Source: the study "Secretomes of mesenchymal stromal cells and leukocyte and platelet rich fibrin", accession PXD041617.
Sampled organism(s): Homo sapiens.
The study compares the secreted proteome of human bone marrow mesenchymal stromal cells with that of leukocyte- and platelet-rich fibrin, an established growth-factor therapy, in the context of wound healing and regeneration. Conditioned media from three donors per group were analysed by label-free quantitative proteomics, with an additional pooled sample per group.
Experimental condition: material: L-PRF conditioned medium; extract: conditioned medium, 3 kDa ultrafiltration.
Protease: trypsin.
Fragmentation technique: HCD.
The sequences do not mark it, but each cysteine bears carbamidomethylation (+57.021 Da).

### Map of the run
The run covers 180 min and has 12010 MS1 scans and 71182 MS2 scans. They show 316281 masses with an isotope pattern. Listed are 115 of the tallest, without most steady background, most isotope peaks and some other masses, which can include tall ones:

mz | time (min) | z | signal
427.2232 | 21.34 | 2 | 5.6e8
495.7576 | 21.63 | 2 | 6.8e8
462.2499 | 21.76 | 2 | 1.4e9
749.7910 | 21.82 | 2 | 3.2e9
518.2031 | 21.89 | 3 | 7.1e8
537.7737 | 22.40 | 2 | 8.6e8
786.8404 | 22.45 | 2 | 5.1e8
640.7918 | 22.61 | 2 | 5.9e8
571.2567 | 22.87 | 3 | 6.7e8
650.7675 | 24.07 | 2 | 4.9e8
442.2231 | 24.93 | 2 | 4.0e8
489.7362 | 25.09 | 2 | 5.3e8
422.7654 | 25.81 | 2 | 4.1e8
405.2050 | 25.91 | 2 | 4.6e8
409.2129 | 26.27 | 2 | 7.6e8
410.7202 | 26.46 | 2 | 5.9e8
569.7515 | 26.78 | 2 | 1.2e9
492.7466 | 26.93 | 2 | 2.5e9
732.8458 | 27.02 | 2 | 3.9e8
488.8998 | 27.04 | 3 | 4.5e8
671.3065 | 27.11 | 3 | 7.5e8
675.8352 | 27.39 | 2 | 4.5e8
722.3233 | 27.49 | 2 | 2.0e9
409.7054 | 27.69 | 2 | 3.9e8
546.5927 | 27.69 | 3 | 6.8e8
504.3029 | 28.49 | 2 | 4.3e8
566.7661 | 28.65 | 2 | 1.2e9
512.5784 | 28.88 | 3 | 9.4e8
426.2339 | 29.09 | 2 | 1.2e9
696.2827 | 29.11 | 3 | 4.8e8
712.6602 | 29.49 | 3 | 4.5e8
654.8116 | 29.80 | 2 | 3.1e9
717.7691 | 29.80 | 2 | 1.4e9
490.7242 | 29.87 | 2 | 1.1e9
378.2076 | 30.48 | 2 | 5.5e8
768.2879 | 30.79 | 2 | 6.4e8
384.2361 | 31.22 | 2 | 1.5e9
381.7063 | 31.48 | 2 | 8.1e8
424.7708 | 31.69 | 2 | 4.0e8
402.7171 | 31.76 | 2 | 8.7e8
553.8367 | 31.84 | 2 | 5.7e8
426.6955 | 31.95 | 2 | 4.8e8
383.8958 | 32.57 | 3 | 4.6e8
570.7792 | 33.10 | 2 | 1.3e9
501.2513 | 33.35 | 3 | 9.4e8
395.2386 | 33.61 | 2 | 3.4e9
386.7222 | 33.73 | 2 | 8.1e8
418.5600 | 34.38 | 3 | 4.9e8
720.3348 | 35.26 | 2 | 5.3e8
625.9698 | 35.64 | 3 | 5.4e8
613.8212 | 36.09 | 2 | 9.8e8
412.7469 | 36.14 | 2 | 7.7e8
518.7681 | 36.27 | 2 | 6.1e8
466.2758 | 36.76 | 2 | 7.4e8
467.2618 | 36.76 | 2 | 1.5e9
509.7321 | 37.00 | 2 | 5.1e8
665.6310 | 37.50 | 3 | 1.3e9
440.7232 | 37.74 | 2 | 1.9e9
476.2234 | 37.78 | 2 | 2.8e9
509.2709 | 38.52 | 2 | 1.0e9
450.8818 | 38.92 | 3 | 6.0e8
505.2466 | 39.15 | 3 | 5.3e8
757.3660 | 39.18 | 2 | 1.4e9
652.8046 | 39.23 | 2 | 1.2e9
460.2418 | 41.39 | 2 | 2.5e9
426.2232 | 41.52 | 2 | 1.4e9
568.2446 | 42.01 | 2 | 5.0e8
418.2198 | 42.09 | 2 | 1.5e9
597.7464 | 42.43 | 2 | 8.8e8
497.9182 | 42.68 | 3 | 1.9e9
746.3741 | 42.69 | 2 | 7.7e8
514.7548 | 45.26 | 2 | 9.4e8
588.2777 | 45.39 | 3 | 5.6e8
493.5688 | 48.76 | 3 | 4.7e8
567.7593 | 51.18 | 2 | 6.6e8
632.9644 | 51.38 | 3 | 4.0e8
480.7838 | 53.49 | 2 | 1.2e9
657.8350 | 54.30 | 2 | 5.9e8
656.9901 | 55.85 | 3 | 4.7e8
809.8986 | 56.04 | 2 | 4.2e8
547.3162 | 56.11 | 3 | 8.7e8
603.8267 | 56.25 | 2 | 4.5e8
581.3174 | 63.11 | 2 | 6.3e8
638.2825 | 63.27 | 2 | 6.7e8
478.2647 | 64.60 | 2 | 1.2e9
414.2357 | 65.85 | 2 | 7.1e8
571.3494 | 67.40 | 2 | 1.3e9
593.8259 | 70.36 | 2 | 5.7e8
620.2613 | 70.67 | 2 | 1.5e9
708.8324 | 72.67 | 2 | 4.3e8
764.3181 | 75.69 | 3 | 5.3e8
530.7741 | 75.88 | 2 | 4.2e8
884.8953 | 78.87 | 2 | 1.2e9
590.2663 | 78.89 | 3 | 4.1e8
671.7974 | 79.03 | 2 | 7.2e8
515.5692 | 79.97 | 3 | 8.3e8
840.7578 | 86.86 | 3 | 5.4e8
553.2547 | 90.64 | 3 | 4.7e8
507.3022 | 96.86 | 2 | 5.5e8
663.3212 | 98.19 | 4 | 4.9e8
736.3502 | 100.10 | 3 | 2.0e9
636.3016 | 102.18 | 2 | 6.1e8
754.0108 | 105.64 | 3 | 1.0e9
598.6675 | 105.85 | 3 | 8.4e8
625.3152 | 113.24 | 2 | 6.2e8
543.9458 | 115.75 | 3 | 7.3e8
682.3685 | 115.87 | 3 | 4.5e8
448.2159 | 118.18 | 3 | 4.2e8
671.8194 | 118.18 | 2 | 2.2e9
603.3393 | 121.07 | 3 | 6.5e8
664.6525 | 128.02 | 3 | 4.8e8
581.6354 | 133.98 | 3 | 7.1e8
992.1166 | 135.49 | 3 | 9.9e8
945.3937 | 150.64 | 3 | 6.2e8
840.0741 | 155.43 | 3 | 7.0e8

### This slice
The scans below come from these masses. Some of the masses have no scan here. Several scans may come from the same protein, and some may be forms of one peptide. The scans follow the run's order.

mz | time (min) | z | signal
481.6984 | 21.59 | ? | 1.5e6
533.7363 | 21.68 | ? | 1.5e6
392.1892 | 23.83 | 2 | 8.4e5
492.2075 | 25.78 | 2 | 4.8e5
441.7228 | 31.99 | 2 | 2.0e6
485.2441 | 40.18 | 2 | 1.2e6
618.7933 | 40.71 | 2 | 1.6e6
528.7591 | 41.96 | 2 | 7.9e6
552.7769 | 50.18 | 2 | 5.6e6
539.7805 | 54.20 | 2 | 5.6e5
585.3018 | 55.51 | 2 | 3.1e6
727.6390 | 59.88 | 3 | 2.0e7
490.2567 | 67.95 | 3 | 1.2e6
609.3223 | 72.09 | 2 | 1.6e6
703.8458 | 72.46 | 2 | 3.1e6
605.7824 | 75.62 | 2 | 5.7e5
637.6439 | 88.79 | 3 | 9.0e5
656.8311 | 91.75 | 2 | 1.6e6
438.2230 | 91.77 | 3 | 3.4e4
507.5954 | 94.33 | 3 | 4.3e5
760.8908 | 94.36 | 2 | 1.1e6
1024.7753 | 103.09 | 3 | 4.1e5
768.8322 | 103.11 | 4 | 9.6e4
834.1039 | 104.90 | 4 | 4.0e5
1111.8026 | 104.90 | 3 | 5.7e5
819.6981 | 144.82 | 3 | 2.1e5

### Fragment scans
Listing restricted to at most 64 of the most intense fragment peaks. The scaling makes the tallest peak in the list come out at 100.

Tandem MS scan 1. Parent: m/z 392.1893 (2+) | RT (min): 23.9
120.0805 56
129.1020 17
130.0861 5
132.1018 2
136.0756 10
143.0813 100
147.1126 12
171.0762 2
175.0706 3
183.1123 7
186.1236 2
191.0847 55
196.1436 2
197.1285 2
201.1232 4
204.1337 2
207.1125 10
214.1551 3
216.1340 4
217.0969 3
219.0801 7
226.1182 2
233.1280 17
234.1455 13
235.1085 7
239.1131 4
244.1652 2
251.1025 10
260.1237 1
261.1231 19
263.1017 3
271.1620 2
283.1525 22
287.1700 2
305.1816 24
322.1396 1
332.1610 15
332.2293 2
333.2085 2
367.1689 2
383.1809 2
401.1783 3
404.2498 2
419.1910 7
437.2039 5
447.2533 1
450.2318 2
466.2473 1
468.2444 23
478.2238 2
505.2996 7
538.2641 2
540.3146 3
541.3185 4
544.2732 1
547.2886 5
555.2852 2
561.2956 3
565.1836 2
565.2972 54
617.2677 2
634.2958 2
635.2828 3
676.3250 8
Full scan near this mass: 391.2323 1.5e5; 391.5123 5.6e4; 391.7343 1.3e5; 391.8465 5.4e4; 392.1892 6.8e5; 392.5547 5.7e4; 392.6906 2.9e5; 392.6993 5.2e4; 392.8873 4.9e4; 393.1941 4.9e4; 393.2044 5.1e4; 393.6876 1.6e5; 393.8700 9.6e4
Annotation: 147.1126 (y1), 234.1455 (y2), 305.1816 (y3), 468.2444 (y4), 565.2972 (y5), 283.1525 (y5^2), 219.0801 (b2), 129.1020 (y1-H2O), 130.0861 (y1-NH3), 216.1340 (y2-H2O), 287.1700 (y3-H2O), 450.2318 (y4-H2O), 547.2886 (y5-H2O), 191.0847 (a2), 383.1809 (precursor-H2O^2), 322.1396 (internal YAS), 332.1610 (internal PYA), 419.1910 (internal PYAS), 136.0756 (imm(Y))
Putative IDs:
  SMPYASK | confident
From: von Willebrand factor (VWF, P04275)

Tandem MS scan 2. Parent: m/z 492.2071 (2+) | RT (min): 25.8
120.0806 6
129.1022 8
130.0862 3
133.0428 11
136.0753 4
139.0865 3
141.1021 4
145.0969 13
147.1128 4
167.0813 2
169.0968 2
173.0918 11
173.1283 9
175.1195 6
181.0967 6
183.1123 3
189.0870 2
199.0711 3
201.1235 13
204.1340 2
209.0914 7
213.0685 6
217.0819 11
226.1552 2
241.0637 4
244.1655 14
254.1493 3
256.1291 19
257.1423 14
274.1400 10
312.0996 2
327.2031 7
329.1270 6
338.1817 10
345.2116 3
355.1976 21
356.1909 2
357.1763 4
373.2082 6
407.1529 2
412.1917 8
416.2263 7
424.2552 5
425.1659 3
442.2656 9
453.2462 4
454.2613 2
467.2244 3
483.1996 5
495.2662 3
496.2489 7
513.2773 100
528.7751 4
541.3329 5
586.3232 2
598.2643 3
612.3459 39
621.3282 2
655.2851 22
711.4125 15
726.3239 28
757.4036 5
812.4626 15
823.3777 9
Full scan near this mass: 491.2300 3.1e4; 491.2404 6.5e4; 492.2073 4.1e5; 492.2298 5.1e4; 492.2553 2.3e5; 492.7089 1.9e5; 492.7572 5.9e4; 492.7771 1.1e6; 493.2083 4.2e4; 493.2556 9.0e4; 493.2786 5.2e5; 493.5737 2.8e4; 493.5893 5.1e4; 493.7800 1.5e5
Annotation: 175.1195 (y1), 338.1817 (y2), 467.2244 (y3), 598.2643 (y4), 655.2851 (y5), 726.3239 (y6), 823.3777 (y7), 412.1917 (y7^2), 329.1270 (b3), 133.0428 (a1), 483.1996 (precursor-H2O^2), 136.0753 (imm(Y))
Putative IDs:
  CPAGMEYR | confident
From: von Willebrand factor (VWF, P04275)

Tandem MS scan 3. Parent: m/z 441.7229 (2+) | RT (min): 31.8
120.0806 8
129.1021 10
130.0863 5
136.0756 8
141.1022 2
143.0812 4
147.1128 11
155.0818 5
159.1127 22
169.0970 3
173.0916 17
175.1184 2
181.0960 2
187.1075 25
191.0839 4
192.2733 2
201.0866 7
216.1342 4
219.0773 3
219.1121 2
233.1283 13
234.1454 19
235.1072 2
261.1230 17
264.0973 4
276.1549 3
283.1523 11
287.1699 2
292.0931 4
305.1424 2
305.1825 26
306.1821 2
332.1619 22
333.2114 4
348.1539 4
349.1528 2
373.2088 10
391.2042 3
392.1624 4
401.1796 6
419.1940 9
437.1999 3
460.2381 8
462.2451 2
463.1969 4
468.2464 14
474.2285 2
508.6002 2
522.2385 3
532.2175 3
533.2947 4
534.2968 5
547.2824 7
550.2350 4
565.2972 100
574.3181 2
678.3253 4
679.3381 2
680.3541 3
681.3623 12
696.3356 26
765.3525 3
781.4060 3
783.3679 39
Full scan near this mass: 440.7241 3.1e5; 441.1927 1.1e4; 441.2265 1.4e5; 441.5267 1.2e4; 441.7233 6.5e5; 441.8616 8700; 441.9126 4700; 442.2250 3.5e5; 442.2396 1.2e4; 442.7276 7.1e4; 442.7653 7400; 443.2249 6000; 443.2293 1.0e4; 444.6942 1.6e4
Compared with scan 1, this peptide measures about 99.07 Da heavier. Recurring here: that scan's y1, y2, y3, y4, y5 and y5^2.
Annotation: 147.1128 (y1), 234.1454 (y2), 305.1825 (y3), 468.2464 (y4), 565.2972 (y5), 283.1523 (y5^2), 696.3356 (y6), 783.3679 (y7), 187.1075 (b2), 129.1021 (y1-H2O), 130.0863 (y1-NH3), 216.1342 (y2-H2O), 287.1699 (y3-H2O), 547.2824 (y5-H2O), 678.3253 (y6-H2O), 765.3525 (y7-H2O), 169.0970 (b2-H2O), 159.1127 (a2), 191.0839 (internal SM-CO), 219.0773 (internal SM), 233.1283 (internal PY-CO), 235.1072 (internal YA), 261.1230 (internal PY), 332.1619 (internal PYA), 392.1624 (internal MPY), 419.1940 (internal PYAS), 463.1969 (internal MPYA), 136.0756 (imm(Y))
Putative IDs:
  VSMPYASK | confident
From: von Willebrand factor (VWF, P04275)

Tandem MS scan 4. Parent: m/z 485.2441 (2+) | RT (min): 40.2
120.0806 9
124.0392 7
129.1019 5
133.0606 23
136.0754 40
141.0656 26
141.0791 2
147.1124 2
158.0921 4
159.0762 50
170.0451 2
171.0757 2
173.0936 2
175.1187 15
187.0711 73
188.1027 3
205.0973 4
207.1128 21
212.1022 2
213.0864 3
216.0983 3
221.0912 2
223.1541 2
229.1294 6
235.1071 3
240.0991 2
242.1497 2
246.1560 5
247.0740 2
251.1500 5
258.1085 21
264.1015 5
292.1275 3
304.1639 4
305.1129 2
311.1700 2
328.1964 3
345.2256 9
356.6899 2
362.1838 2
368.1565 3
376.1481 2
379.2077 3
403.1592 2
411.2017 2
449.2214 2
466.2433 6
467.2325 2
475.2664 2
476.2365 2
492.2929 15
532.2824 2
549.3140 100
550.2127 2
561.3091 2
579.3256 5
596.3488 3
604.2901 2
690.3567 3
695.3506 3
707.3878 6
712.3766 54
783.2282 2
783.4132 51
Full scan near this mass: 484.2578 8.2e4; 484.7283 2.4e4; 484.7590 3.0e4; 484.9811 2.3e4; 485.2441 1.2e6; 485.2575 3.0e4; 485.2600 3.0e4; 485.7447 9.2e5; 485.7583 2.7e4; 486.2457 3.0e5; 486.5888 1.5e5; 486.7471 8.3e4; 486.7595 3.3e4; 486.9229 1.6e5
Annotation: 175.1187 (y1), 246.1560 (y2), 345.2256 (y3), 492.2929 (y4), 549.3140 (y5), 712.3766 (y6), 356.6899 (y6^2), 783.4132 (y7), 187.0711 (b2), 258.1085 (b3), 158.0921 (y1-NH3), 229.1294 (y2-NH3), 328.1964 (y3-NH3), 475.2664 (y4-NH3), 532.2824 (y5-NH3), 695.3506 (y6-NH3), 240.0991 (b3-H2O), 403.1592 (b4-H2O), 159.0762 (a2), 476.2365 (precursor-H2O^2), 205.0973 (internal GF), 207.1128 (internal AY-CO), 221.0912 (internal YG), 235.1071 (internal AY), 292.1275 (internal AYG), 304.1639 (internal GFV), 120.0806 (imm(F)), 136.0754 (imm(Y))
Putative IDs:
  GEAYGFVAR | confident
From: von Willebrand factor (VWF, P04275)

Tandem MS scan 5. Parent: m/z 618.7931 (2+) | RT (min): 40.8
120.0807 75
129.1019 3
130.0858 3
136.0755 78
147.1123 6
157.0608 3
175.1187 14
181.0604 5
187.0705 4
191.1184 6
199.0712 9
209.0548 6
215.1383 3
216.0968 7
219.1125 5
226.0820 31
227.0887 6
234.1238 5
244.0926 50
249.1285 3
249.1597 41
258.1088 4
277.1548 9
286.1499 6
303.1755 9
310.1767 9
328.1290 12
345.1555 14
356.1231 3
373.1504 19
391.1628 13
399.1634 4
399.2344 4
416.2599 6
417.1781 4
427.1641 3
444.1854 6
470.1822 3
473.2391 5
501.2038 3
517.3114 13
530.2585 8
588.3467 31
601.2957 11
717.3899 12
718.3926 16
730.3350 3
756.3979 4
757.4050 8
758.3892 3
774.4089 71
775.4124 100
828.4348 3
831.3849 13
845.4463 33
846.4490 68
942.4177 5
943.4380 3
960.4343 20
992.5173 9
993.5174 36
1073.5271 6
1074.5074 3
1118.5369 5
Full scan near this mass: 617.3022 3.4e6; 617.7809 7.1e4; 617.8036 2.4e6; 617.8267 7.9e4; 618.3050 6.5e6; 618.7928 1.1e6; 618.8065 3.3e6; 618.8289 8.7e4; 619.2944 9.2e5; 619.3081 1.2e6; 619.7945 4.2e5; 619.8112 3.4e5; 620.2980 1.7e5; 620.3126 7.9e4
Annotation: 147.1123 (y1), 310.1767 (y2), 473.2391 (y3), 530.2585 (y4), 601.2957 (y5), 730.3350 (y6), 831.3849 (y7), 960.4343 (y8), 1073.5271 (y9), 277.1548 (b2), 129.1019 (y1-H2O), 130.0858 (y1-NH3), 942.4177 (y8-H2O), 249.1597 (a2), 258.1088 (internal EAG), 136.0755 (imm(Y))
Putative IDs:
  YLETEAGYYK | confident
From: von Willebrand factor (VWF, P04275)

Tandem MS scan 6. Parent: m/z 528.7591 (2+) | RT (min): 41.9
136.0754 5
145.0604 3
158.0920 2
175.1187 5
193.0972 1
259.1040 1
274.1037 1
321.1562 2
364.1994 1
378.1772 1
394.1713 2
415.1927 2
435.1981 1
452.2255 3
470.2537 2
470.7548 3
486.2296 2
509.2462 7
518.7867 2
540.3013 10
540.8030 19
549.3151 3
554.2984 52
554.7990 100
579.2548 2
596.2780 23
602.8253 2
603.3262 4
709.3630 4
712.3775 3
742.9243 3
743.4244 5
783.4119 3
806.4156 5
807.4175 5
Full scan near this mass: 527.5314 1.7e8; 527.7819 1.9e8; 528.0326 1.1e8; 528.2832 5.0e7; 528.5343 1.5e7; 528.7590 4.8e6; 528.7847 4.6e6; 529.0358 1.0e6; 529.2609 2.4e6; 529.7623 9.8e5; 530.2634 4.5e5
Against scan 4, this peptide measures about 87.03 Da heavier. Recurring here: that scan's y1, y5, y6 and y7. Shifted by that mass: scan 4's b2 to 274.1037 (b3 here).
Annotation: 175.1187 (y1), 549.3151 (y5), 712.3775 (y6), 783.4119 (y7), 145.0604 (b2), 274.1037 (b3), 158.0920 (y1-NH3), 136.0754 (imm(Y))
Putative IDs:
  SGEAYGFVAR | fairly confident
From: von Willebrand factor (VWF, P04275)

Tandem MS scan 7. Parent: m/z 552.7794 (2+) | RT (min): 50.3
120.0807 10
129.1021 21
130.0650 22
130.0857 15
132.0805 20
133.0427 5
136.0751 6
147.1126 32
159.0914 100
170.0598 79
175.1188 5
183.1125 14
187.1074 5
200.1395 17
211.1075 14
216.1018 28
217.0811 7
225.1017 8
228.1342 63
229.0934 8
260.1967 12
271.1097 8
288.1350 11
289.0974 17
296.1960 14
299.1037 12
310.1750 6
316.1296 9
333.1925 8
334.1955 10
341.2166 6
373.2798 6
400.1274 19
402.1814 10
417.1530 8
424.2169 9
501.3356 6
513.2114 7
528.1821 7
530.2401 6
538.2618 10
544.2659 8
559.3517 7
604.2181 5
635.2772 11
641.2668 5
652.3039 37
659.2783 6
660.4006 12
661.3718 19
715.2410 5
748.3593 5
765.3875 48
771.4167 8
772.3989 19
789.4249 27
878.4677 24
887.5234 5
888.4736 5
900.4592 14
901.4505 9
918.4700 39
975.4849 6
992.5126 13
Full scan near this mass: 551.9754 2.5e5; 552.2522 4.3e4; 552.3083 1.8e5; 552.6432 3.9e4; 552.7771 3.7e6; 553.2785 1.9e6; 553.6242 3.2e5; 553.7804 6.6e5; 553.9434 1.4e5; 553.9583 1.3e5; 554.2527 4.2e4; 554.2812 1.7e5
Annotation: 147.1126 (y1), 260.1967 (y2), 373.2798 (y3), 501.3356 (y4), 661.3718 (y5), 789.4249 (y6), 918.4700 (y7), 316.1296 (b2), 604.2181 (b4), 129.1021 (y1-H2O), 130.0857 (y1-NH3), 772.3989 (y6-NH3), 900.4592 (y7-H2O), 901.4505 (y7-NH3), 715.2410 (b5-NH3), 288.1350 (a2), 544.2659 (precursor-NH3^2), 402.1814 (internal CQL), 417.1530 (internal QCQ), 530.2401 (internal QCQL), 133.0427 (imm(C(cam))), 159.0914 (imm(W))
Putative IDs:
  WEQCQLLK | confident
From: von Willebrand factor (VWF, P04275)

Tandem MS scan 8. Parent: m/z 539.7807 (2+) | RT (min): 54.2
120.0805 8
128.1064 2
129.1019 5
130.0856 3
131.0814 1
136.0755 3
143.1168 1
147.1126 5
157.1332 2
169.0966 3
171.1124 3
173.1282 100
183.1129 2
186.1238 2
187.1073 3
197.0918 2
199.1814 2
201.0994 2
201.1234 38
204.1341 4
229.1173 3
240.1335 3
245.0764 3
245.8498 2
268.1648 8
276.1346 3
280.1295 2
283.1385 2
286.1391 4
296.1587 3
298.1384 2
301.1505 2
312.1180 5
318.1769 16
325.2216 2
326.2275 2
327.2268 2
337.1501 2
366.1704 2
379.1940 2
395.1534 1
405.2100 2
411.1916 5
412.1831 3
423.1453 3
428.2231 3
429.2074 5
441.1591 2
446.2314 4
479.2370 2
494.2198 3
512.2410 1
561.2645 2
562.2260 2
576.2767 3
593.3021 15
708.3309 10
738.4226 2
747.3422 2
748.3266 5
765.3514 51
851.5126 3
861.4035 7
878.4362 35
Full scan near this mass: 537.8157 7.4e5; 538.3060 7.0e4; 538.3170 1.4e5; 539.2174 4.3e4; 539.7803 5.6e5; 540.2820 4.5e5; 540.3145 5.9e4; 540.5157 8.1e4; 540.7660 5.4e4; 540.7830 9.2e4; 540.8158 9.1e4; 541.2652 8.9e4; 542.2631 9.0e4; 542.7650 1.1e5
Annotation: 147.1126 (y1), 204.1341 (y2), 318.1769 (y3), 446.2314 (y4), 593.3021 (y5), 708.3309 (y6), 765.3514 (y7), 878.4362 (y8), 201.1234 (b2), 129.1019 (y1-H2O), 130.0856 (y1-NH3), 186.1238 (y2-H2O), 187.1073 (y2-NH3), 301.1505 (y3-NH3), 428.2231 (y4-H2O), 429.2074 (y4-NH3), 576.2767 (y5-NH3), 747.3422 (y7-H2O), 748.3266 (y7-NH3), 861.4035 (y8-NH3), 183.1129 (b2-H2O), 173.1282 (a2), 143.1168 (internal IG-CO), 171.1124 (internal IG), 276.1346 (internal FQ), 286.1391 (internal IGD), 120.0805 (imm(F))
Putative IDs:
  SIIGDFQNGK | confident
From: von Willebrand factor (VWF, P04275)

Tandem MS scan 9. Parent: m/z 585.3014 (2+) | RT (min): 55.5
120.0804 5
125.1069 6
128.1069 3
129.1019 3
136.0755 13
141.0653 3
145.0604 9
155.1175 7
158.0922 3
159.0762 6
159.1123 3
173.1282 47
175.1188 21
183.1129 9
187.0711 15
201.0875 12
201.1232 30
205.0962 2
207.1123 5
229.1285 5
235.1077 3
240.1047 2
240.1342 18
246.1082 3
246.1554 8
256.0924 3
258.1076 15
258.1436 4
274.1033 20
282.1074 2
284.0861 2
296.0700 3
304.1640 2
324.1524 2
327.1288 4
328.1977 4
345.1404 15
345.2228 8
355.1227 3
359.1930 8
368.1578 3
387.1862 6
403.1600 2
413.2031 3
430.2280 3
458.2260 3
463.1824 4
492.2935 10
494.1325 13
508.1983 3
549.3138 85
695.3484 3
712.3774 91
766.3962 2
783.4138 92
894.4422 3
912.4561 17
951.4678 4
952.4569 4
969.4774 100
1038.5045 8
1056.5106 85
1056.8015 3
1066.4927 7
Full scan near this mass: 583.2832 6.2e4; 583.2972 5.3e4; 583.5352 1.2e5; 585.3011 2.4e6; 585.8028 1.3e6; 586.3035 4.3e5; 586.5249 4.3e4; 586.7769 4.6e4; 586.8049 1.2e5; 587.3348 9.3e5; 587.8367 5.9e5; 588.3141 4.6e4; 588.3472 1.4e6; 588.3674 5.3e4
Relative to scan 6, this peptide measures about 113.08 Da heavier. Shared peaks include scan 6's y1, y5, y6 and y7. Shifted by that mass: that scan's b2 to 258.1436 (b3 here), b3 to 387.1862 (b4 here).
Annotation: 175.1188 (y1), 246.1554 (y2), 345.2228 (y3), 492.2935 (y4), 549.3138 (y5), 712.3774 (y6), 783.4138 (y7), 912.4561 (y8), 969.4774 (y9), 1056.5106 (y10), 201.1232 (b2), 258.1436 (b3), 387.1862 (b4), 458.2260 (b5), 158.0922 (y1-NH3), 229.1285 (y2-NH3), 328.1977 (y3-NH3), 695.3484 (y6-NH3), 894.4422 (y8-H2O), 951.4678 (y9-H2O), 952.4569 (y9-NH3), 1038.5045 (y10-H2O), 183.1129 (b2-H2O), 240.1342 (b3-H2O), 173.1282 (a2), 359.1930 (a4), 430.2280 (a5), 145.0604 (internal SG), 159.0762 (internal GE-CO), 187.0711 (internal GE), 201.0875 (internal EA), 205.0962 (internal GF), 207.1123 (internal AY-CO), 235.1077 (internal AY), 256.0924 (internal SGE-H2O), 258.1076 (internal GEA), 274.1033 (internal SGE), 304.1640 (internal GFV), 345.1404 (internal SGEA), 368.1578 (internal YGF), 120.0804 (imm(F)), 136.0755 (imm(Y))
Putative IDs:
  LSGEAYGFVAR | confident
From: von Willebrand factor (VWF, P04275)

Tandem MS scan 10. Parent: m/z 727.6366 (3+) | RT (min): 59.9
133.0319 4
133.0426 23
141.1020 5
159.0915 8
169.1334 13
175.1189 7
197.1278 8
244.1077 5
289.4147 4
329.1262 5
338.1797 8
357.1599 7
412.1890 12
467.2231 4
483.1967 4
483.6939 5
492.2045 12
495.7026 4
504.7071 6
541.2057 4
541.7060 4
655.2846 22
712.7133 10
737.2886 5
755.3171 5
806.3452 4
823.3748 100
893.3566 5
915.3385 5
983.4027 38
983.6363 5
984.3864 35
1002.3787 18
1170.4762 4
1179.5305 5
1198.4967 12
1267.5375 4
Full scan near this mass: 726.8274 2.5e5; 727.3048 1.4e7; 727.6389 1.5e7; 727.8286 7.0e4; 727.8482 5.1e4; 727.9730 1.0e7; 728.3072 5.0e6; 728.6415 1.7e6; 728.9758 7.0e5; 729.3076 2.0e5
Relative to scan 2, the neutral mass is about 1197.49 Da heavier. The peaks in common include that scan's y1, y2, y3, y5, y7 and y7^2.
Annotation: 175.1189 (y1), 338.1797 (y2), 467.2231 (y3), 655.2846 (y5), 823.3748 (y7), 412.1890 (y7^2), 983.4027 (y8), 492.2045 (y8^2), 1179.5305 (y10), 244.1077 (b2), 755.3171 (b7), 915.3385 (b8), 1002.3787 (b9), 1198.4967 (b11), 806.3452 (y7-NH3), 483.1967 (y8-H2O^2), 483.6939 (y8-NH3^2), 737.2886 (b7-H2O), 541.2057 (b10-H2O^2), 169.1334 (internal PV-CO), 197.1278 (internal PV), 329.1262 (internal CPA), 357.1599 (internal PVC), 133.0426 (imm(C(cam))), 159.0915 (imm(W)), 541.7060 (b10-H2O^2 iso1)
Putative IDs:
  GWTDHSACSPVCPAGMEYR | confident
From: von Willebrand factor (VWF, P04275)

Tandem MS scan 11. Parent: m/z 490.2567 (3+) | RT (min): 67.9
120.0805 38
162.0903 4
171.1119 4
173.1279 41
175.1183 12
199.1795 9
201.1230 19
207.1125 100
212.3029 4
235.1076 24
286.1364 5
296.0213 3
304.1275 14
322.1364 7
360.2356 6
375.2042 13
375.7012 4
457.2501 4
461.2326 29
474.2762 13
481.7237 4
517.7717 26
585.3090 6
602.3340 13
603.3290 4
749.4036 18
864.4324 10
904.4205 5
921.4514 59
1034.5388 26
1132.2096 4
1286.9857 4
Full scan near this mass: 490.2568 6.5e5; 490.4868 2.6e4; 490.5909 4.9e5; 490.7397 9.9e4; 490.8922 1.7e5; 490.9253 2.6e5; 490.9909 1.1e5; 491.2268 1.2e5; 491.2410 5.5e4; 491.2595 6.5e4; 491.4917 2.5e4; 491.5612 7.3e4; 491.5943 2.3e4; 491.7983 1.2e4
Annotation: 175.1183 (y1), 360.2356 (y3), 474.2762 (y4), 602.3340 (y5), 749.4036 (y6), 375.2042 (y6^2), 864.4324 (y7), 921.4514 (y8), 461.2326 (y8^2), 1034.5388 (y9), 517.7717 (y9^2), 235.1076 (b2), 322.1364 (b3), 457.2501 (y4-NH3), 585.3090 (y5-NH3), 904.4205 (y8-NH3), 304.1275 (b3-H2O), 207.1125 (a2), 171.1119 (internal IG), 173.1279 (internal SI-CO), 201.1230 (internal SI), 286.1364 (internal IGD), 120.0805 (imm(F))
Putative IDs:
  SFSIIGDFQNGKR | confident
From: von Willebrand factor (VWF, P04275)

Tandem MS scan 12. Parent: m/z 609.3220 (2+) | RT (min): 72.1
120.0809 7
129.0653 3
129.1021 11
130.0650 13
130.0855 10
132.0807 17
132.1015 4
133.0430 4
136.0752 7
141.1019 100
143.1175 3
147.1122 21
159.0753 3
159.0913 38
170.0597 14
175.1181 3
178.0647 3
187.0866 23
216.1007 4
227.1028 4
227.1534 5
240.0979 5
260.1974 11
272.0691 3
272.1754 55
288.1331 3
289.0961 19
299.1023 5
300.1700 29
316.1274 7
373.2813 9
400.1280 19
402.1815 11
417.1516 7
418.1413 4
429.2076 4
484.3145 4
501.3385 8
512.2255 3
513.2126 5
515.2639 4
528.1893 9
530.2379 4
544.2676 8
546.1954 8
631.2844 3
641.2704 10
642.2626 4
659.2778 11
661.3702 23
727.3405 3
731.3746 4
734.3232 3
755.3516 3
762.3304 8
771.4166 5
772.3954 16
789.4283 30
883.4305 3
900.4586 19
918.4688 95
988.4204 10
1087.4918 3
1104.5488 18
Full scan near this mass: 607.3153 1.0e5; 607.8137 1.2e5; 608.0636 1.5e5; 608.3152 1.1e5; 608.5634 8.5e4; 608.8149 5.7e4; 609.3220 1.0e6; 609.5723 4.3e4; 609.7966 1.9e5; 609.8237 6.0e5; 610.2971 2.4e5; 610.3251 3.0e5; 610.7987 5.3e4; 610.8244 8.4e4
Compared with scan 7, the neutral mass is about 113.09 Da heavier. Recurring here: scan 7's y1, y2, y3, y4, y5, y6 and y7. Moved by the same mass: scan 7's b2 to 429.2076 (b3 here).
Annotation: 147.1122 (y1), 260.1974 (y2), 373.2813 (y3), 501.3385 (y4), 661.3702 (y5), 789.4283 (y6), 918.4688 (y7), 1104.5488 (y8), 300.1700 (b2), 429.2076 (b3), 129.1021 (y1-H2O), 130.0855 (y1-NH3), 484.3145 (y4-NH3), 772.3954 (y6-NH3), 900.4586 (y7-H2O), 544.2676 (y8-NH3^2), 272.1754 (a2), 288.1331 (internal WE-CO), 289.0961 (internal QC), 316.1274 (internal WE), 400.1280 (internal EQC-H2O), 402.1815 (internal CQL), 417.1516 (internal QCQ), 418.1413 (internal EQC), 515.2639 (internal CQLL), 530.2379 (internal QCQL), 546.1954 (internal EQCQ), 133.0430 (imm(C(cam))), 159.0913 (imm(W))
Putative IDs:
  LWEQCQLLK | confident
From: von Willebrand factor (VWF, P04275)

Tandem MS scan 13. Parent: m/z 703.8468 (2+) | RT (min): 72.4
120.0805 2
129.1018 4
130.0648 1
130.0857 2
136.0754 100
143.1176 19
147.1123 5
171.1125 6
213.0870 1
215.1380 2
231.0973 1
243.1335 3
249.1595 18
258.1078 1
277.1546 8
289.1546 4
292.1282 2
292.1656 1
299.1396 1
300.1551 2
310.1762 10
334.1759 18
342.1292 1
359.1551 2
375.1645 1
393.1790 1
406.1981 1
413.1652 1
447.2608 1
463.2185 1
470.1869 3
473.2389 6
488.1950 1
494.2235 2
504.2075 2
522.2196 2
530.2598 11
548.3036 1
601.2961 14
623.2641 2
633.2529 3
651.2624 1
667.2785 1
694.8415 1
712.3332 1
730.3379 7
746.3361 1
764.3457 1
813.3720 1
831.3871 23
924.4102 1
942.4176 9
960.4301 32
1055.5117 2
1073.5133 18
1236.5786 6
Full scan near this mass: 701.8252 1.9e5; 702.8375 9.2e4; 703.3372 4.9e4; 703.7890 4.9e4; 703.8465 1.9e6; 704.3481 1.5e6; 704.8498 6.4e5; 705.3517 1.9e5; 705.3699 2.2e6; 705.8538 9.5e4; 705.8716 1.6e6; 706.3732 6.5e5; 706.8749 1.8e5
Compared with scan 5, the neutral mass is about 170.11 Da heavier. Shared peaks include that scan's y2, y3, y4, y5, y6, y7, y8 and y9. Moved by the same mass: that scan's b2 to 447.2608 (b4 here).
Annotation: 147.1123 (y1), 310.1762 (y2), 473.2389 (y3), 530.2598 (y4), 601.2961 (y5), 730.3379 (y6), 831.3871 (y7), 960.4301 (y8), 1073.5133 (y9), 1236.5786 (y10), 171.1125 (b2), 334.1759 (b3), 447.2608 (b4), 129.1018 (y1-H2O), 130.0857 (y1-NH3), 292.1656 (y2-H2O), 712.3332 (y6-H2O), 813.3720 (y7-H2O), 942.4176 (y8-H2O), 1055.5117 (y9-H2O), 143.1176 (a2), 694.8415 (precursor-H2O^2), 213.0870 (internal ET-H2O), 215.1380 (internal LE-CO), 231.0973 (internal ET), 243.1335 (internal LE), 249.1595 (internal LY-CO), 258.1078 (internal EAG), 277.1546 (internal LY), 292.1282 (internal AGY), 359.1551 (internal TEAG), 406.1981 (internal YLE), 136.0754 (imm(Y))
Putative IDs:
  GLYLETEAGYYK | confident
From: von Willebrand factor (VWF, P04275)

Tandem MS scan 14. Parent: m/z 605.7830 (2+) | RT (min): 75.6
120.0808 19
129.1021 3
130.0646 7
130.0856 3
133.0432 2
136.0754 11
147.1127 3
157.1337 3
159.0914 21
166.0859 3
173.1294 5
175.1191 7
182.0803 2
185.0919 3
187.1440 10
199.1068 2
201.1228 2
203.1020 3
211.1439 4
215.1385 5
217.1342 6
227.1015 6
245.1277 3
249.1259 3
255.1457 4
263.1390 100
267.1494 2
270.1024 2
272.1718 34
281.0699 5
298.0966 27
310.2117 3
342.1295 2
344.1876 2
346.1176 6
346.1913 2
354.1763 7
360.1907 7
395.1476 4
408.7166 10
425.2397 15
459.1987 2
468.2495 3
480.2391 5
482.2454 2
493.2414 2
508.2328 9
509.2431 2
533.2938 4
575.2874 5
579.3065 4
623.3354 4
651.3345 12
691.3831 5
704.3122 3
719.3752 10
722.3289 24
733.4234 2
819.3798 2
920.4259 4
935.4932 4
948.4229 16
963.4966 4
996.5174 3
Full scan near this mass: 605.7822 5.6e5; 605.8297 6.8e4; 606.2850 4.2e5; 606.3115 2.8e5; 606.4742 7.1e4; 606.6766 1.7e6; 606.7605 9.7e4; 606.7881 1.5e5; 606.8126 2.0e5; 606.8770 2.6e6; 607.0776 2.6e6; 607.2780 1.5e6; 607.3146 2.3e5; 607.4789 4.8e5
Annotation: 166.0859 (y1), 263.1390 (y2), 298.0966 (b2), 395.1476 (b3), 508.2328 (b4), 722.3289 (b6), 819.3798 (b7), 948.4229 (b8), 245.1277 (y2-H2O), 704.3122 (b6-H2O), 133.0432 (a1), 270.1024 (a2), 480.2391 (a4), 920.4259 (a8), 199.1068 (internal PE-CO), 211.1439 (internal PL), 227.1015 (internal PE), 310.2117 (internal PLV), 342.1295 (internal DPE), 425.2397 (internal PLVD), 651.3345 (internal PLVDPE), 120.0808 (imm(F))
Putative IDs:
  CHPLVDPEPF | confident
From: von Willebrand factor (VWF, P04275)

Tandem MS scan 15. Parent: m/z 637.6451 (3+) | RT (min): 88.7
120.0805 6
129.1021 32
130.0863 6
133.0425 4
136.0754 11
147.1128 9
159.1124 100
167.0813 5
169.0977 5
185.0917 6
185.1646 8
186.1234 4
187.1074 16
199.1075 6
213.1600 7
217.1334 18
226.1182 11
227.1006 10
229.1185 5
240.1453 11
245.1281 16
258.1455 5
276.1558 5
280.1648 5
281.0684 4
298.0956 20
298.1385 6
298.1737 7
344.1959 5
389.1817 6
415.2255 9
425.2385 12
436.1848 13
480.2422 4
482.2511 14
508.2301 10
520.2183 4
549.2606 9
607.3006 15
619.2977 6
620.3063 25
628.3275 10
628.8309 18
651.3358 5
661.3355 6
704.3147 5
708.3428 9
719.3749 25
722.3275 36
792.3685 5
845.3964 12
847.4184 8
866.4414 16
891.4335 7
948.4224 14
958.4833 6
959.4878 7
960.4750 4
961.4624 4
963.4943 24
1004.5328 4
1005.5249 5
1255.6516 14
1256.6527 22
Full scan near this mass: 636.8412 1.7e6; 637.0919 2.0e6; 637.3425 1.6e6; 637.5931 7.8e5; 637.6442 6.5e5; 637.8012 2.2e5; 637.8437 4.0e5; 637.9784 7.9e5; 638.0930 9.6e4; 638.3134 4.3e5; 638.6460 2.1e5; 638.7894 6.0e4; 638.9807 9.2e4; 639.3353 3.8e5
Compared with scan 14, this peptide measures about 700.36 Da heavier. Shared peaks include that scan's b2, b4, b6 and b8. Shifted by that mass: that scan's y1 to 866.4414 (y7 here), y2 to 963.4943 (y8 here).
Annotation: 147.1128 (y1), 276.1558 (y2), 436.1848 (y3), 620.3063 (y5), 719.3749 (y6), 866.4414 (y7), 963.4943 (y8), 482.2511 (y8^2), 298.0956 (b2), 508.2301 (b4), 607.3006 (b5), 722.3275 (b6), 948.4224 (b8), 129.1021 (y1-H2O), 130.0863 (y1-NH3), 258.1455 (y2-H2O), 704.3147 (b6-H2O), 133.0425 (a1), 344.1959 (internal PFV), 425.2385 (internal PLVD), 651.3358 (internal PLVDPE), 120.0805 (imm(F))
Putative IDs:
  CHPLVDPEPFVALCEK | confident
From: von Willebrand factor (VWF, P04275)

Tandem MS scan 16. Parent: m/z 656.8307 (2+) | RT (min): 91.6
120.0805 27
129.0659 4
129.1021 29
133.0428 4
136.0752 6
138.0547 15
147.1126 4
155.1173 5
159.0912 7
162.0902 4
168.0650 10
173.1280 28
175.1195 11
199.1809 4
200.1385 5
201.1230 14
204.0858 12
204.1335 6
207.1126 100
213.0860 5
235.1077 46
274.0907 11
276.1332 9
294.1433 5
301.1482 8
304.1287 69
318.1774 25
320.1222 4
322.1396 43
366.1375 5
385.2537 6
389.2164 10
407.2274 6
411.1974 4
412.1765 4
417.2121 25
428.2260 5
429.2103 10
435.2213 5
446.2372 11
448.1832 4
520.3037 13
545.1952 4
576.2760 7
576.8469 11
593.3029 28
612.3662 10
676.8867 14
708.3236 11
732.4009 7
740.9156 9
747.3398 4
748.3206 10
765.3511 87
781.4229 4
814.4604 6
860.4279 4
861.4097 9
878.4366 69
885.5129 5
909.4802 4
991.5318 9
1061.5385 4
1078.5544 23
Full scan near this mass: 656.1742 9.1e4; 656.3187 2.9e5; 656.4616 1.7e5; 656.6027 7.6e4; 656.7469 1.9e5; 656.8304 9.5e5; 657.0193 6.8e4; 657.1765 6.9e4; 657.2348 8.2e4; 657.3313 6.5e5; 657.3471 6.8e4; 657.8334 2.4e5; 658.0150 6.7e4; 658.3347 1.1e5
Relative to scan 11, this peptide measures about 156.10 Da lighter. The peaks in common include scan 11's b2 and b3. Shifted by that mass: that scan's y3 to 204.1335 (y2 here), y4 to 318.1774 (y3 here), y5 to 446.2372 (y4 here), y6 to 593.3029 (y5 here), y7 to 708.3236 (y6 here).
Annotation: 147.1126 (y1), 204.1335 (y2), 318.1774 (y3), 446.2372 (y4), 593.3029 (y5), 708.3236 (y6), 765.3511 (y7), 878.4366 (y8), 991.5318 (y9), 1078.5544 (y10), 235.1077 (b2), 322.1396 (b3), 435.2213 (b4), 129.1021 (y1-H2O), 301.1482 (y3-NH3), 428.2260 (y4-H2O), 429.2103 (y4-NH3), 576.2760 (y5-NH3), 747.3398 (y7-H2O), 748.3206 (y7-NH3), 860.4279 (y8-H2O), 861.4097 (y8-NH3), 304.1287 (b3-H2O), 417.2121 (b4-H2O), 207.1126 (a2), 294.1433 (a3), 407.2274 (a4), 173.1280 (internal SI-CO), 201.1230 (internal SI), 276.1332 (internal FQ), 320.1222 (internal GDF), 448.1832 (internal GDFQ), 120.0805 (imm(F))
Putative IDs:
  SFSIIGDFQNGK | confident
From: von Willebrand factor (VWF, P04275)

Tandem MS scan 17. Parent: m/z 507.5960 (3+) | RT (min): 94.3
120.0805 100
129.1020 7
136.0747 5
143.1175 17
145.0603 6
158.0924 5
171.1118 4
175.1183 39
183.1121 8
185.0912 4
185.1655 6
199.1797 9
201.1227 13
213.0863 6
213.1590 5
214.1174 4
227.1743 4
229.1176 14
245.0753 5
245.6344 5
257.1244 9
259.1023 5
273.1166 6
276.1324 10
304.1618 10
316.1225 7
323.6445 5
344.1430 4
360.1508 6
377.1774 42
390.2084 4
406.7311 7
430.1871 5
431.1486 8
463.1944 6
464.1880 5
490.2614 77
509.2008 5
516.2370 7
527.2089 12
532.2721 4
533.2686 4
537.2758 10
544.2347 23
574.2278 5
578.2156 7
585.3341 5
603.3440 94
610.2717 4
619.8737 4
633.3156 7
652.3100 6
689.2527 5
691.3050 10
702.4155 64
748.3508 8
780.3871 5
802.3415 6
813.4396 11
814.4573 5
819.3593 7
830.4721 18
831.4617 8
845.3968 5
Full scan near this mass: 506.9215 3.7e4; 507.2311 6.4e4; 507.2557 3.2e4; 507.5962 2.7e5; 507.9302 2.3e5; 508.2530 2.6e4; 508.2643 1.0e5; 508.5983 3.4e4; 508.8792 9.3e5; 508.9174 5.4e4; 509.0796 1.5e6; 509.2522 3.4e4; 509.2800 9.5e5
Annotation: 175.1183 (y1), 377.1774 (y3), 490.2614 (y4), 245.6344 (y4^2), 603.3440 (y5), 702.4155 (y6), 830.4721 (y7), 229.1176 (b2), 544.2347 (b6), 691.3050 (b7), 819.3593 (b8), 158.0924 (y1-NH3), 273.1166 (y2-NH3), 360.1508 (y3-NH3), 585.3341 (y5-H2O), 813.4396 (y7-NH3), 406.7311 (y7-H2O^2), 527.2089 (b6-NH3), 802.3415 (b8-NH3), 201.1227 (a2), 516.2370 (a6), 145.0603 (internal GS), 185.1655 (internal VL-CO), 199.1797 (internal LL-CO), 213.1590 (internal VL), 227.1743 (internal LL), 259.1023 (internal SGN), 276.1324 (internal FQ), 316.1225 (internal GSGN), 120.0805 (imm(F))
Putative IDs:
  IDGSGNFQVLLSDR | confident
From: von Willebrand factor (VWF, P04275)

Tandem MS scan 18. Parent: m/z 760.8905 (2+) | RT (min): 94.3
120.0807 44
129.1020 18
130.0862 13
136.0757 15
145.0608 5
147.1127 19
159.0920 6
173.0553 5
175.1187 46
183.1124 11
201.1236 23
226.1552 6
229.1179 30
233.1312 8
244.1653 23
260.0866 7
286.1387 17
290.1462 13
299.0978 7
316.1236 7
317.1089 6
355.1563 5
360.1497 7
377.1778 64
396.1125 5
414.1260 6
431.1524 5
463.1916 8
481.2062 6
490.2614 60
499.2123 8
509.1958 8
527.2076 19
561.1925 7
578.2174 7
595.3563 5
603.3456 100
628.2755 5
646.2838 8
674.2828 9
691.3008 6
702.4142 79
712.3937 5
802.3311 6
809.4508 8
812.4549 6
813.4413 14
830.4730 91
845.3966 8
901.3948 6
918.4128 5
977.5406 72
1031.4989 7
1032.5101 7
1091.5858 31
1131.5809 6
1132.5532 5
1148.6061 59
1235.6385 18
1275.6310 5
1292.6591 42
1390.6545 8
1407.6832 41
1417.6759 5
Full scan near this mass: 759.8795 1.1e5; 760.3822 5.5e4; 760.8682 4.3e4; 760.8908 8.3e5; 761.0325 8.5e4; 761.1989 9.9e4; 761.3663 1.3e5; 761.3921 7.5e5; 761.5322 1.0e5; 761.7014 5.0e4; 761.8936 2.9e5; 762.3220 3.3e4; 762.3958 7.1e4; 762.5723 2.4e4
Same neutral mass as scan 17, in a different charge state and at about the same time. The peaks in common include that scan's b2, b7, y1, y3, y4, y5, y6 and y7.
Annotation: 175.1187 (y1), 290.1462 (y2), 377.1778 (y3), 490.2614 (y4), 603.3456 (y5), 702.4142 (y6), 830.4730 (y7), 977.5406 (y8), 1091.5858 (y9), 1148.6061 (y10), 1235.6385 (y11), 1292.6591 (y12), 1407.6832 (y13), 229.1179 (b2), 286.1387 (b3), 691.3008 (b7), 360.1497 (y3-NH3), 812.4549 (y7-H2O), 813.4413 (y7-NH3), 1131.5809 (y10-NH3), 1275.6310 (y12-NH3), 1390.6545 (y13-NH3), 527.2076 (b6-NH3), 674.2828 (b7-NH3), 802.3311 (b8-NH3), 201.1236 (a2), 145.0608 (internal GS), 173.0553 (internal DG), 260.0866 (internal DGS), 316.1236 (internal GSGN), 317.1089 (internal DGSG), 120.0807 (imm(F))
Putative IDs:
  IDGSGNFQVLLSDR | confident
From: von Willebrand factor (VWF, P04275)

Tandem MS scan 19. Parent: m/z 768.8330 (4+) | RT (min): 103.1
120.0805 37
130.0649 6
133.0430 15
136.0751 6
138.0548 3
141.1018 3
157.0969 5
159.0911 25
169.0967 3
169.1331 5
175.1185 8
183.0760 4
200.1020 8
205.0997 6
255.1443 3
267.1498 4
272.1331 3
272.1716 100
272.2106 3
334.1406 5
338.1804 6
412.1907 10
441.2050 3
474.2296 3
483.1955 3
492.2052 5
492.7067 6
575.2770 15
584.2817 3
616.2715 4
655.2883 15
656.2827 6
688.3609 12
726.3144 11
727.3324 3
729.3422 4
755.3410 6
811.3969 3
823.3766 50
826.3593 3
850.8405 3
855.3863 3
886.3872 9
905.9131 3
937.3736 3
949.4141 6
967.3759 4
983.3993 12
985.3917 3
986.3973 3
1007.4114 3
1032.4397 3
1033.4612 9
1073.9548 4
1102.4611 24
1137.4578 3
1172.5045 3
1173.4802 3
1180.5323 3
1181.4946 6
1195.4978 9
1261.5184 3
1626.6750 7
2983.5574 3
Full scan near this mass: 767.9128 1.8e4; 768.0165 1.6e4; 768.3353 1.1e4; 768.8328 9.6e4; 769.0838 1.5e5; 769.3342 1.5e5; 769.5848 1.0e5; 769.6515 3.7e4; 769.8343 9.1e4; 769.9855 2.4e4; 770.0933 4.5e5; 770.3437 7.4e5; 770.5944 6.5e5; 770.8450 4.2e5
Compared with scan 10, the neutral mass is about 891.41 Da heavier. Shared peaks include that scan's y1, y2, y5, y7, y7^2, y8 and y8^2.
Annotation: 175.1185 (y1), 338.1804 (y2), 655.2883 (y5), 726.3144 (y6), 823.3766 (y7), 412.1907 (y7^2), 983.3993 (y8), 492.2052 (y8^2), 200.1020 (b2), 616.2715 (b6), 483.1955 (y8-H2O^2), 183.0760 (b2-NH3), 133.0430 (imm(C(cam))), 136.0751 (imm(Y)), 159.0911 (imm(W))
Putative IDs:
  AQEGMVLYGWTDHSACSPVCPAGMEYR | fairly confident
From: von Willebrand factor (VWF, P04275)

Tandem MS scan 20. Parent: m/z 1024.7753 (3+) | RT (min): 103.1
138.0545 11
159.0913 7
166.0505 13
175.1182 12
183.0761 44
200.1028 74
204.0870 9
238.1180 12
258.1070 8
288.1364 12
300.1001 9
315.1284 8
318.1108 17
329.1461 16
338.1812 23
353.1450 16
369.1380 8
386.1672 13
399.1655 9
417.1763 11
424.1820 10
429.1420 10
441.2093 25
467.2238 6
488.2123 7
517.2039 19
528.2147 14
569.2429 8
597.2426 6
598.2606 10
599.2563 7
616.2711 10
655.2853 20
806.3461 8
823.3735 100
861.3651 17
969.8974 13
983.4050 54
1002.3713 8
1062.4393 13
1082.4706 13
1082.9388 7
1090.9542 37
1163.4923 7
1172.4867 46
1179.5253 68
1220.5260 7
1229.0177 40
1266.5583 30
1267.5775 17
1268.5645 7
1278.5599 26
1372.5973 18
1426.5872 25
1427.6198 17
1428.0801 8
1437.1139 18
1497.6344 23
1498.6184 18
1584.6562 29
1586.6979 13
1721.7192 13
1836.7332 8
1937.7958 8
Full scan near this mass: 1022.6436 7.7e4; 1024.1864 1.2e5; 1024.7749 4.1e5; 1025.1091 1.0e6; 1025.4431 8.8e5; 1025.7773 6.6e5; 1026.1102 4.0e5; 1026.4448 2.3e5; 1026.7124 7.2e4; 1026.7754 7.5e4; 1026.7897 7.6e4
The same neutral mass as scan 19, at another charge and at about the same time. Shared peaks include scan 19's b2, b6, y1, y2, y5, y7 and y8.
Annotation: 175.1182 (y1), 338.1812 (y2), 467.2238 (y3), 598.2606 (y4), 655.2853 (y5), 823.3735 (y7), 983.4050 (y8), 1082.4706 (y9), 1179.5253 (y10), 1266.5583 (y11), 1426.5872 (y12), 1497.6344 (y13), 1584.6562 (y14), 1721.7192 (y15), 861.3651 (y15^2), 1836.7332 (y16), 1937.7958 (y17), 1062.4393 (y18^2), 1090.9542 (y19^2), 1172.4867 (y20^2), 1229.0177 (y21^2), 1278.5599 (y22^2), 1372.5973 (y24^2), 1437.1139 (y25^2), 200.1028 (b2), 329.1461 (b3), 386.1672 (b4), 517.2039 (b5), 616.2711 (b6), 806.3461 (y7-NH3), 1163.4923 (y20-H2O^2), 1220.5260 (y21-NH3^2), 1428.0801 (y25-H2O^2), 183.0761 (b2-NH3), 369.1380 (b4-NH3), 599.2563 (b6-NH3), 258.1070 (internal QE), 288.1364 (internal GMV), 300.1001 (internal EGM-H2O), 315.1284 (internal QEG), 318.1108 (internal EGM), 417.1763 (internal EGMV), 159.0913 (imm(W))
Putative IDs:
  AQEGMVLYGWTDHSACSPVCPAGMEYR | confident
From: von Willebrand factor (VWF, P04275)

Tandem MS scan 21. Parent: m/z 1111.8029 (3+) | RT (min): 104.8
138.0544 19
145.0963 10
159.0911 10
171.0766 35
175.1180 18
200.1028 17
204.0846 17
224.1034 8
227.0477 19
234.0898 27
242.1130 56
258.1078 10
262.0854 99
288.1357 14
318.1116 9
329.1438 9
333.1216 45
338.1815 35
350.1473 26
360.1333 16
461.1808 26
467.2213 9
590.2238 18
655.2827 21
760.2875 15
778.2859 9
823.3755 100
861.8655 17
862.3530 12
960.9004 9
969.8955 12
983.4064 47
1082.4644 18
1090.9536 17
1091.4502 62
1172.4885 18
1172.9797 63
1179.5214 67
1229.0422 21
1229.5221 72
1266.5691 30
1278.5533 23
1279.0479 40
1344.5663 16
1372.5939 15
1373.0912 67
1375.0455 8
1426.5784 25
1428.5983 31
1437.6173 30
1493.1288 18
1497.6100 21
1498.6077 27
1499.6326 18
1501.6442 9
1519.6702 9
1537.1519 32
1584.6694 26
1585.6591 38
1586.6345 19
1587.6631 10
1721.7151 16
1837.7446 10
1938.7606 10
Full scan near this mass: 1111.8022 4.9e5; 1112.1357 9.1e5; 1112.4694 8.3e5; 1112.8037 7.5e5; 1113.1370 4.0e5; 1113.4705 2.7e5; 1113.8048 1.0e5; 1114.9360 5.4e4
Against scan 20, the neutral mass is about 261.08 Da heavier. Shared peaks include that scan's y13, y14, y15, y19^2, y20^2, y21^2, y22^2 and y24^2. Shifted by that mass: scan 20's b2 to 461.1808 (b4 here), b3 to 590.2238 (b5 here), b5 to 778.2859 (b7 here).
Annotation: 175.1180 (y1), 338.1815 (y2), 467.2213 (y3), 655.2827 (y5), 823.3755 (y7), 983.4064 (y8), 1082.4644 (y9), 1179.5214 (y10), 1266.5691 (y11), 1426.5784 (y12), 1497.6100 (y13), 1584.6694 (y14), 1721.7151 (y15), 1090.9536 (y19^2), 1172.4885 (y20^2), 1229.0422 (y21^2), 1278.5533 (y22^2), 1372.5939 (y24^2), 262.0854 (b2), 333.1216 (b3), 461.1808 (b4), 590.2238 (b5), 778.2859 (b7), 1498.6077 (b27^2), 960.9004 (y17-NH3^2), 1428.5983 (y25-NH3^2), 760.2875 (b7-H2O), 234.0898 (a2), 200.1028 (internal AQ), 258.1078 (internal QE), 288.1357 (internal WT), 318.1116 (internal EGM), 329.1438 (internal AQE), 360.1333 (internal CAQ), 159.0911 (imm(W)), 1279.0479 (y22^2 iso1)
Putative IDs:
  TCAQEGMVLYGWTDHSACSPVCPAGMEYR | confident
From: von Willebrand factor (VWF, P04275)

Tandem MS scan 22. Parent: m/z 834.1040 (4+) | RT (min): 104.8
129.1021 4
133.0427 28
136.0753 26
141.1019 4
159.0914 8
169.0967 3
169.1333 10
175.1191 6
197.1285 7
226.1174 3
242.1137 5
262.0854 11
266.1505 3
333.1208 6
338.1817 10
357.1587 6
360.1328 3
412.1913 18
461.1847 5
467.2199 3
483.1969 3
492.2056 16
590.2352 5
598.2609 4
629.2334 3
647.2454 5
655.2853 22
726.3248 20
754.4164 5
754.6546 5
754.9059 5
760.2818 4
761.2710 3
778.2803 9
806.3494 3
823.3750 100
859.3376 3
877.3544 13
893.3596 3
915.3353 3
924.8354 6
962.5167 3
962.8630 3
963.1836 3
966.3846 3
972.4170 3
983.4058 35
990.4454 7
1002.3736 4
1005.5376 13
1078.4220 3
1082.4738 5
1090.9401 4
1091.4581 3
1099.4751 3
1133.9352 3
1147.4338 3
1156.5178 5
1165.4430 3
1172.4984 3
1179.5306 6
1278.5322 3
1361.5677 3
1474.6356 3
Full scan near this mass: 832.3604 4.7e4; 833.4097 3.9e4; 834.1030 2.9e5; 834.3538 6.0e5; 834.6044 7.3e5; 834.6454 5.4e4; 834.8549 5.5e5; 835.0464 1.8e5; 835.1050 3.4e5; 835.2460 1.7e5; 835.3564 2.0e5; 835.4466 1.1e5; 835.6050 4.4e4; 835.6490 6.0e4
Same neutral mass as scan 21, in a different charge state and at about the same time. The peaks in common include scan 21's y3, y5, y7, y8, y9, y10, y19^2 and y20^2.
Annotation: 175.1191 (y1), 338.1817 (y2), 467.2199 (y3), 598.2609 (y4), 655.2853 (y5), 726.3248 (y6), 823.3750 (y7), 412.1913 (y7^2), 983.4058 (y8), 492.2056 (y8^2), 1082.4738 (y9), 1179.5306 (y10), 1090.9401 (y19^2), 1172.4984 (y20^2), 262.0854 (b2), 333.1208 (b3), 461.1847 (b4), 647.2454 (b6), 778.2803 (b7), 877.3544 (b8), 990.4454 (b9), 806.3494 (y7-NH3), 966.3846 (y8-NH3), 483.1969 (y8-H2O^2), 629.2334 (b6-H2O), 760.2818 (b7-H2O), 761.2710 (b7-NH3), 859.3376 (b8-H2O), 972.4170 (b9-H2O), 141.1019 (internal PA-CO), 169.0967 (internal PA), 169.1333 (internal PV-CO), 197.1285 (internal PV), 226.1174 (internal PAG), 357.1587 (internal PVC), 360.1328 (internal CAQ), 133.0427 (imm(C(cam))), 136.0753 (imm(Y)), 159.0914 (imm(W))
Putative IDs:
  TCAQEGMVLYGWTDHSACSPVCPAGMEYR | confident
From: von Willebrand factor (VWF, P04275)

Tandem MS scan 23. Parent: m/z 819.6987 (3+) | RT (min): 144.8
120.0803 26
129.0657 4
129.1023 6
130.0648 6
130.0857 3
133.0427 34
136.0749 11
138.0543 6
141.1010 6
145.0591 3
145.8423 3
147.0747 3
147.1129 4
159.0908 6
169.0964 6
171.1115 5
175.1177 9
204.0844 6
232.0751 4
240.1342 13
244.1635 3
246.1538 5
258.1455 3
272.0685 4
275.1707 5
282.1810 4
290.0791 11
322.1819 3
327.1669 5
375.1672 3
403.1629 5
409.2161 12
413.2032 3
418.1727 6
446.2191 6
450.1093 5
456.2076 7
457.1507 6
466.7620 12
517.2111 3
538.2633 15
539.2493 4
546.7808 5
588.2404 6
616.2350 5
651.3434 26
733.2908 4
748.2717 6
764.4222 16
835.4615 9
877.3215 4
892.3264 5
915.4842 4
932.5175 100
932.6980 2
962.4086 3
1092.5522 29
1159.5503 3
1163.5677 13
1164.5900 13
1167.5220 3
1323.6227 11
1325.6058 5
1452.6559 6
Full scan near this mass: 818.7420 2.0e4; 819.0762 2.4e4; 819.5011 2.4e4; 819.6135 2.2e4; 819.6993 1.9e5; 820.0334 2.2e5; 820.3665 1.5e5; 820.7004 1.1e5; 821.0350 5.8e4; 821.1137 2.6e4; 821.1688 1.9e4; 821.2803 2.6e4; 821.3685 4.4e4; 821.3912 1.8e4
Annotation: 175.1177 (y1), 246.1538 (y2), 409.2161 (y3), 538.2633 (y4), 651.3434 (y5), 764.4222 (y6), 835.4615 (y7), 932.5175 (y8), 466.7620 (y8^2), 1092.5522 (y9), 546.7808 (y9^2), 1163.5677 (y10), 1323.6227 (y11), 1452.6559 (y12), 145.0591 (b1), 258.1455 (b2), 418.1727 (b3), 892.3264 (b8), 915.4842 (y8-NH3), 240.1342 (b2-H2O), 129.0657 (internal AG), 141.1010 (internal PA-CO), 169.0964 (internal PA), 171.1115 (internal GL), 232.0751 (internal CA), 272.0685 (internal CE-H2O), 282.1810 (internal PAL), 290.0791 (internal CE), 403.1629 (internal LCE), 450.1093 (internal CEC), 133.0427 (imm(C(cam))), 136.0749 (imm(Y))
Putative IDs:
  [Carbamyl]-TLCECAGGLECACPALLEYAR | fairly confident
From: von Willebrand factor (VWF, P04275)

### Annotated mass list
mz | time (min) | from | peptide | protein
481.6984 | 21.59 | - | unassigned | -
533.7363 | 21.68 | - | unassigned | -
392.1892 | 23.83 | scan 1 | SMPYASK | VWF
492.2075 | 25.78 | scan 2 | CPAGMEYR | VWF
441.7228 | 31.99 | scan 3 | VSMPYASK | VWF
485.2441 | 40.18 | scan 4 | GEAYGFVAR | VWF
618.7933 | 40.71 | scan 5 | YLETEAGYYK | VWF
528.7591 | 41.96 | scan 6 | SGEAYGFVAR | VWF
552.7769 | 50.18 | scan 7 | WEQCQLLK | VWF
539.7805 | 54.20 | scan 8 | SIIGDFQNGK | VWF
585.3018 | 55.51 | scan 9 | LSGEAYGFVAR | VWF
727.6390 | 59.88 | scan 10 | GWTDHSACSPVCPAGMEYR | VWF
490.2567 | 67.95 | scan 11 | SFSIIGDFQNGKR | VWF
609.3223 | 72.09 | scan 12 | LWEQCQLLK | VWF
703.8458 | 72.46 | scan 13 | GLYLETEAGYYK | VWF
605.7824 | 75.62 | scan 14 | CHPLVDPEPF | VWF
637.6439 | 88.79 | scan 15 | CHPLVDPEPFVALCEK | VWF
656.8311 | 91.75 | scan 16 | SFSIIGDFQNGK | VWF
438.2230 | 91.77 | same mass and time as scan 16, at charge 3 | SFSIIGDFQNGK | VWF
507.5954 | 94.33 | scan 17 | IDGSGNFQVLLSDR | VWF
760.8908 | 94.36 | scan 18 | IDGSGNFQVLLSDR | VWF
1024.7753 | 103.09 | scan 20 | AQEGMVLYGWTDHSACSPVCPAGMEYR | VWF
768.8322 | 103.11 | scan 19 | AQEGMVLYGWTDHSACSPVCPAGMEYR | VWF
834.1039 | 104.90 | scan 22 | TCAQEGMVLYGWTDHSACSPVCPAGMEYR | VWF
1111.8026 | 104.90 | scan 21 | TCAQEGMVLYGWTDHSACSPVCPAGMEYR | VWF
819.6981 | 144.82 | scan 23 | [Carbamyl]-TLCECAGGLECACPALLEYAR | VWF

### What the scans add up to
- Scans 1, 2, 3, 4, 5, 6, 7, 8, 9, 10, 11, 12, 13, 14, 15, 16, 17, 18, 19, 20, 21, 22 and 23: 20 peptides of von Willebrand factor (VWF, P04275). These scans cover residues 69-81, 109-153, 221-229 and 237-302 of its 2813 residues.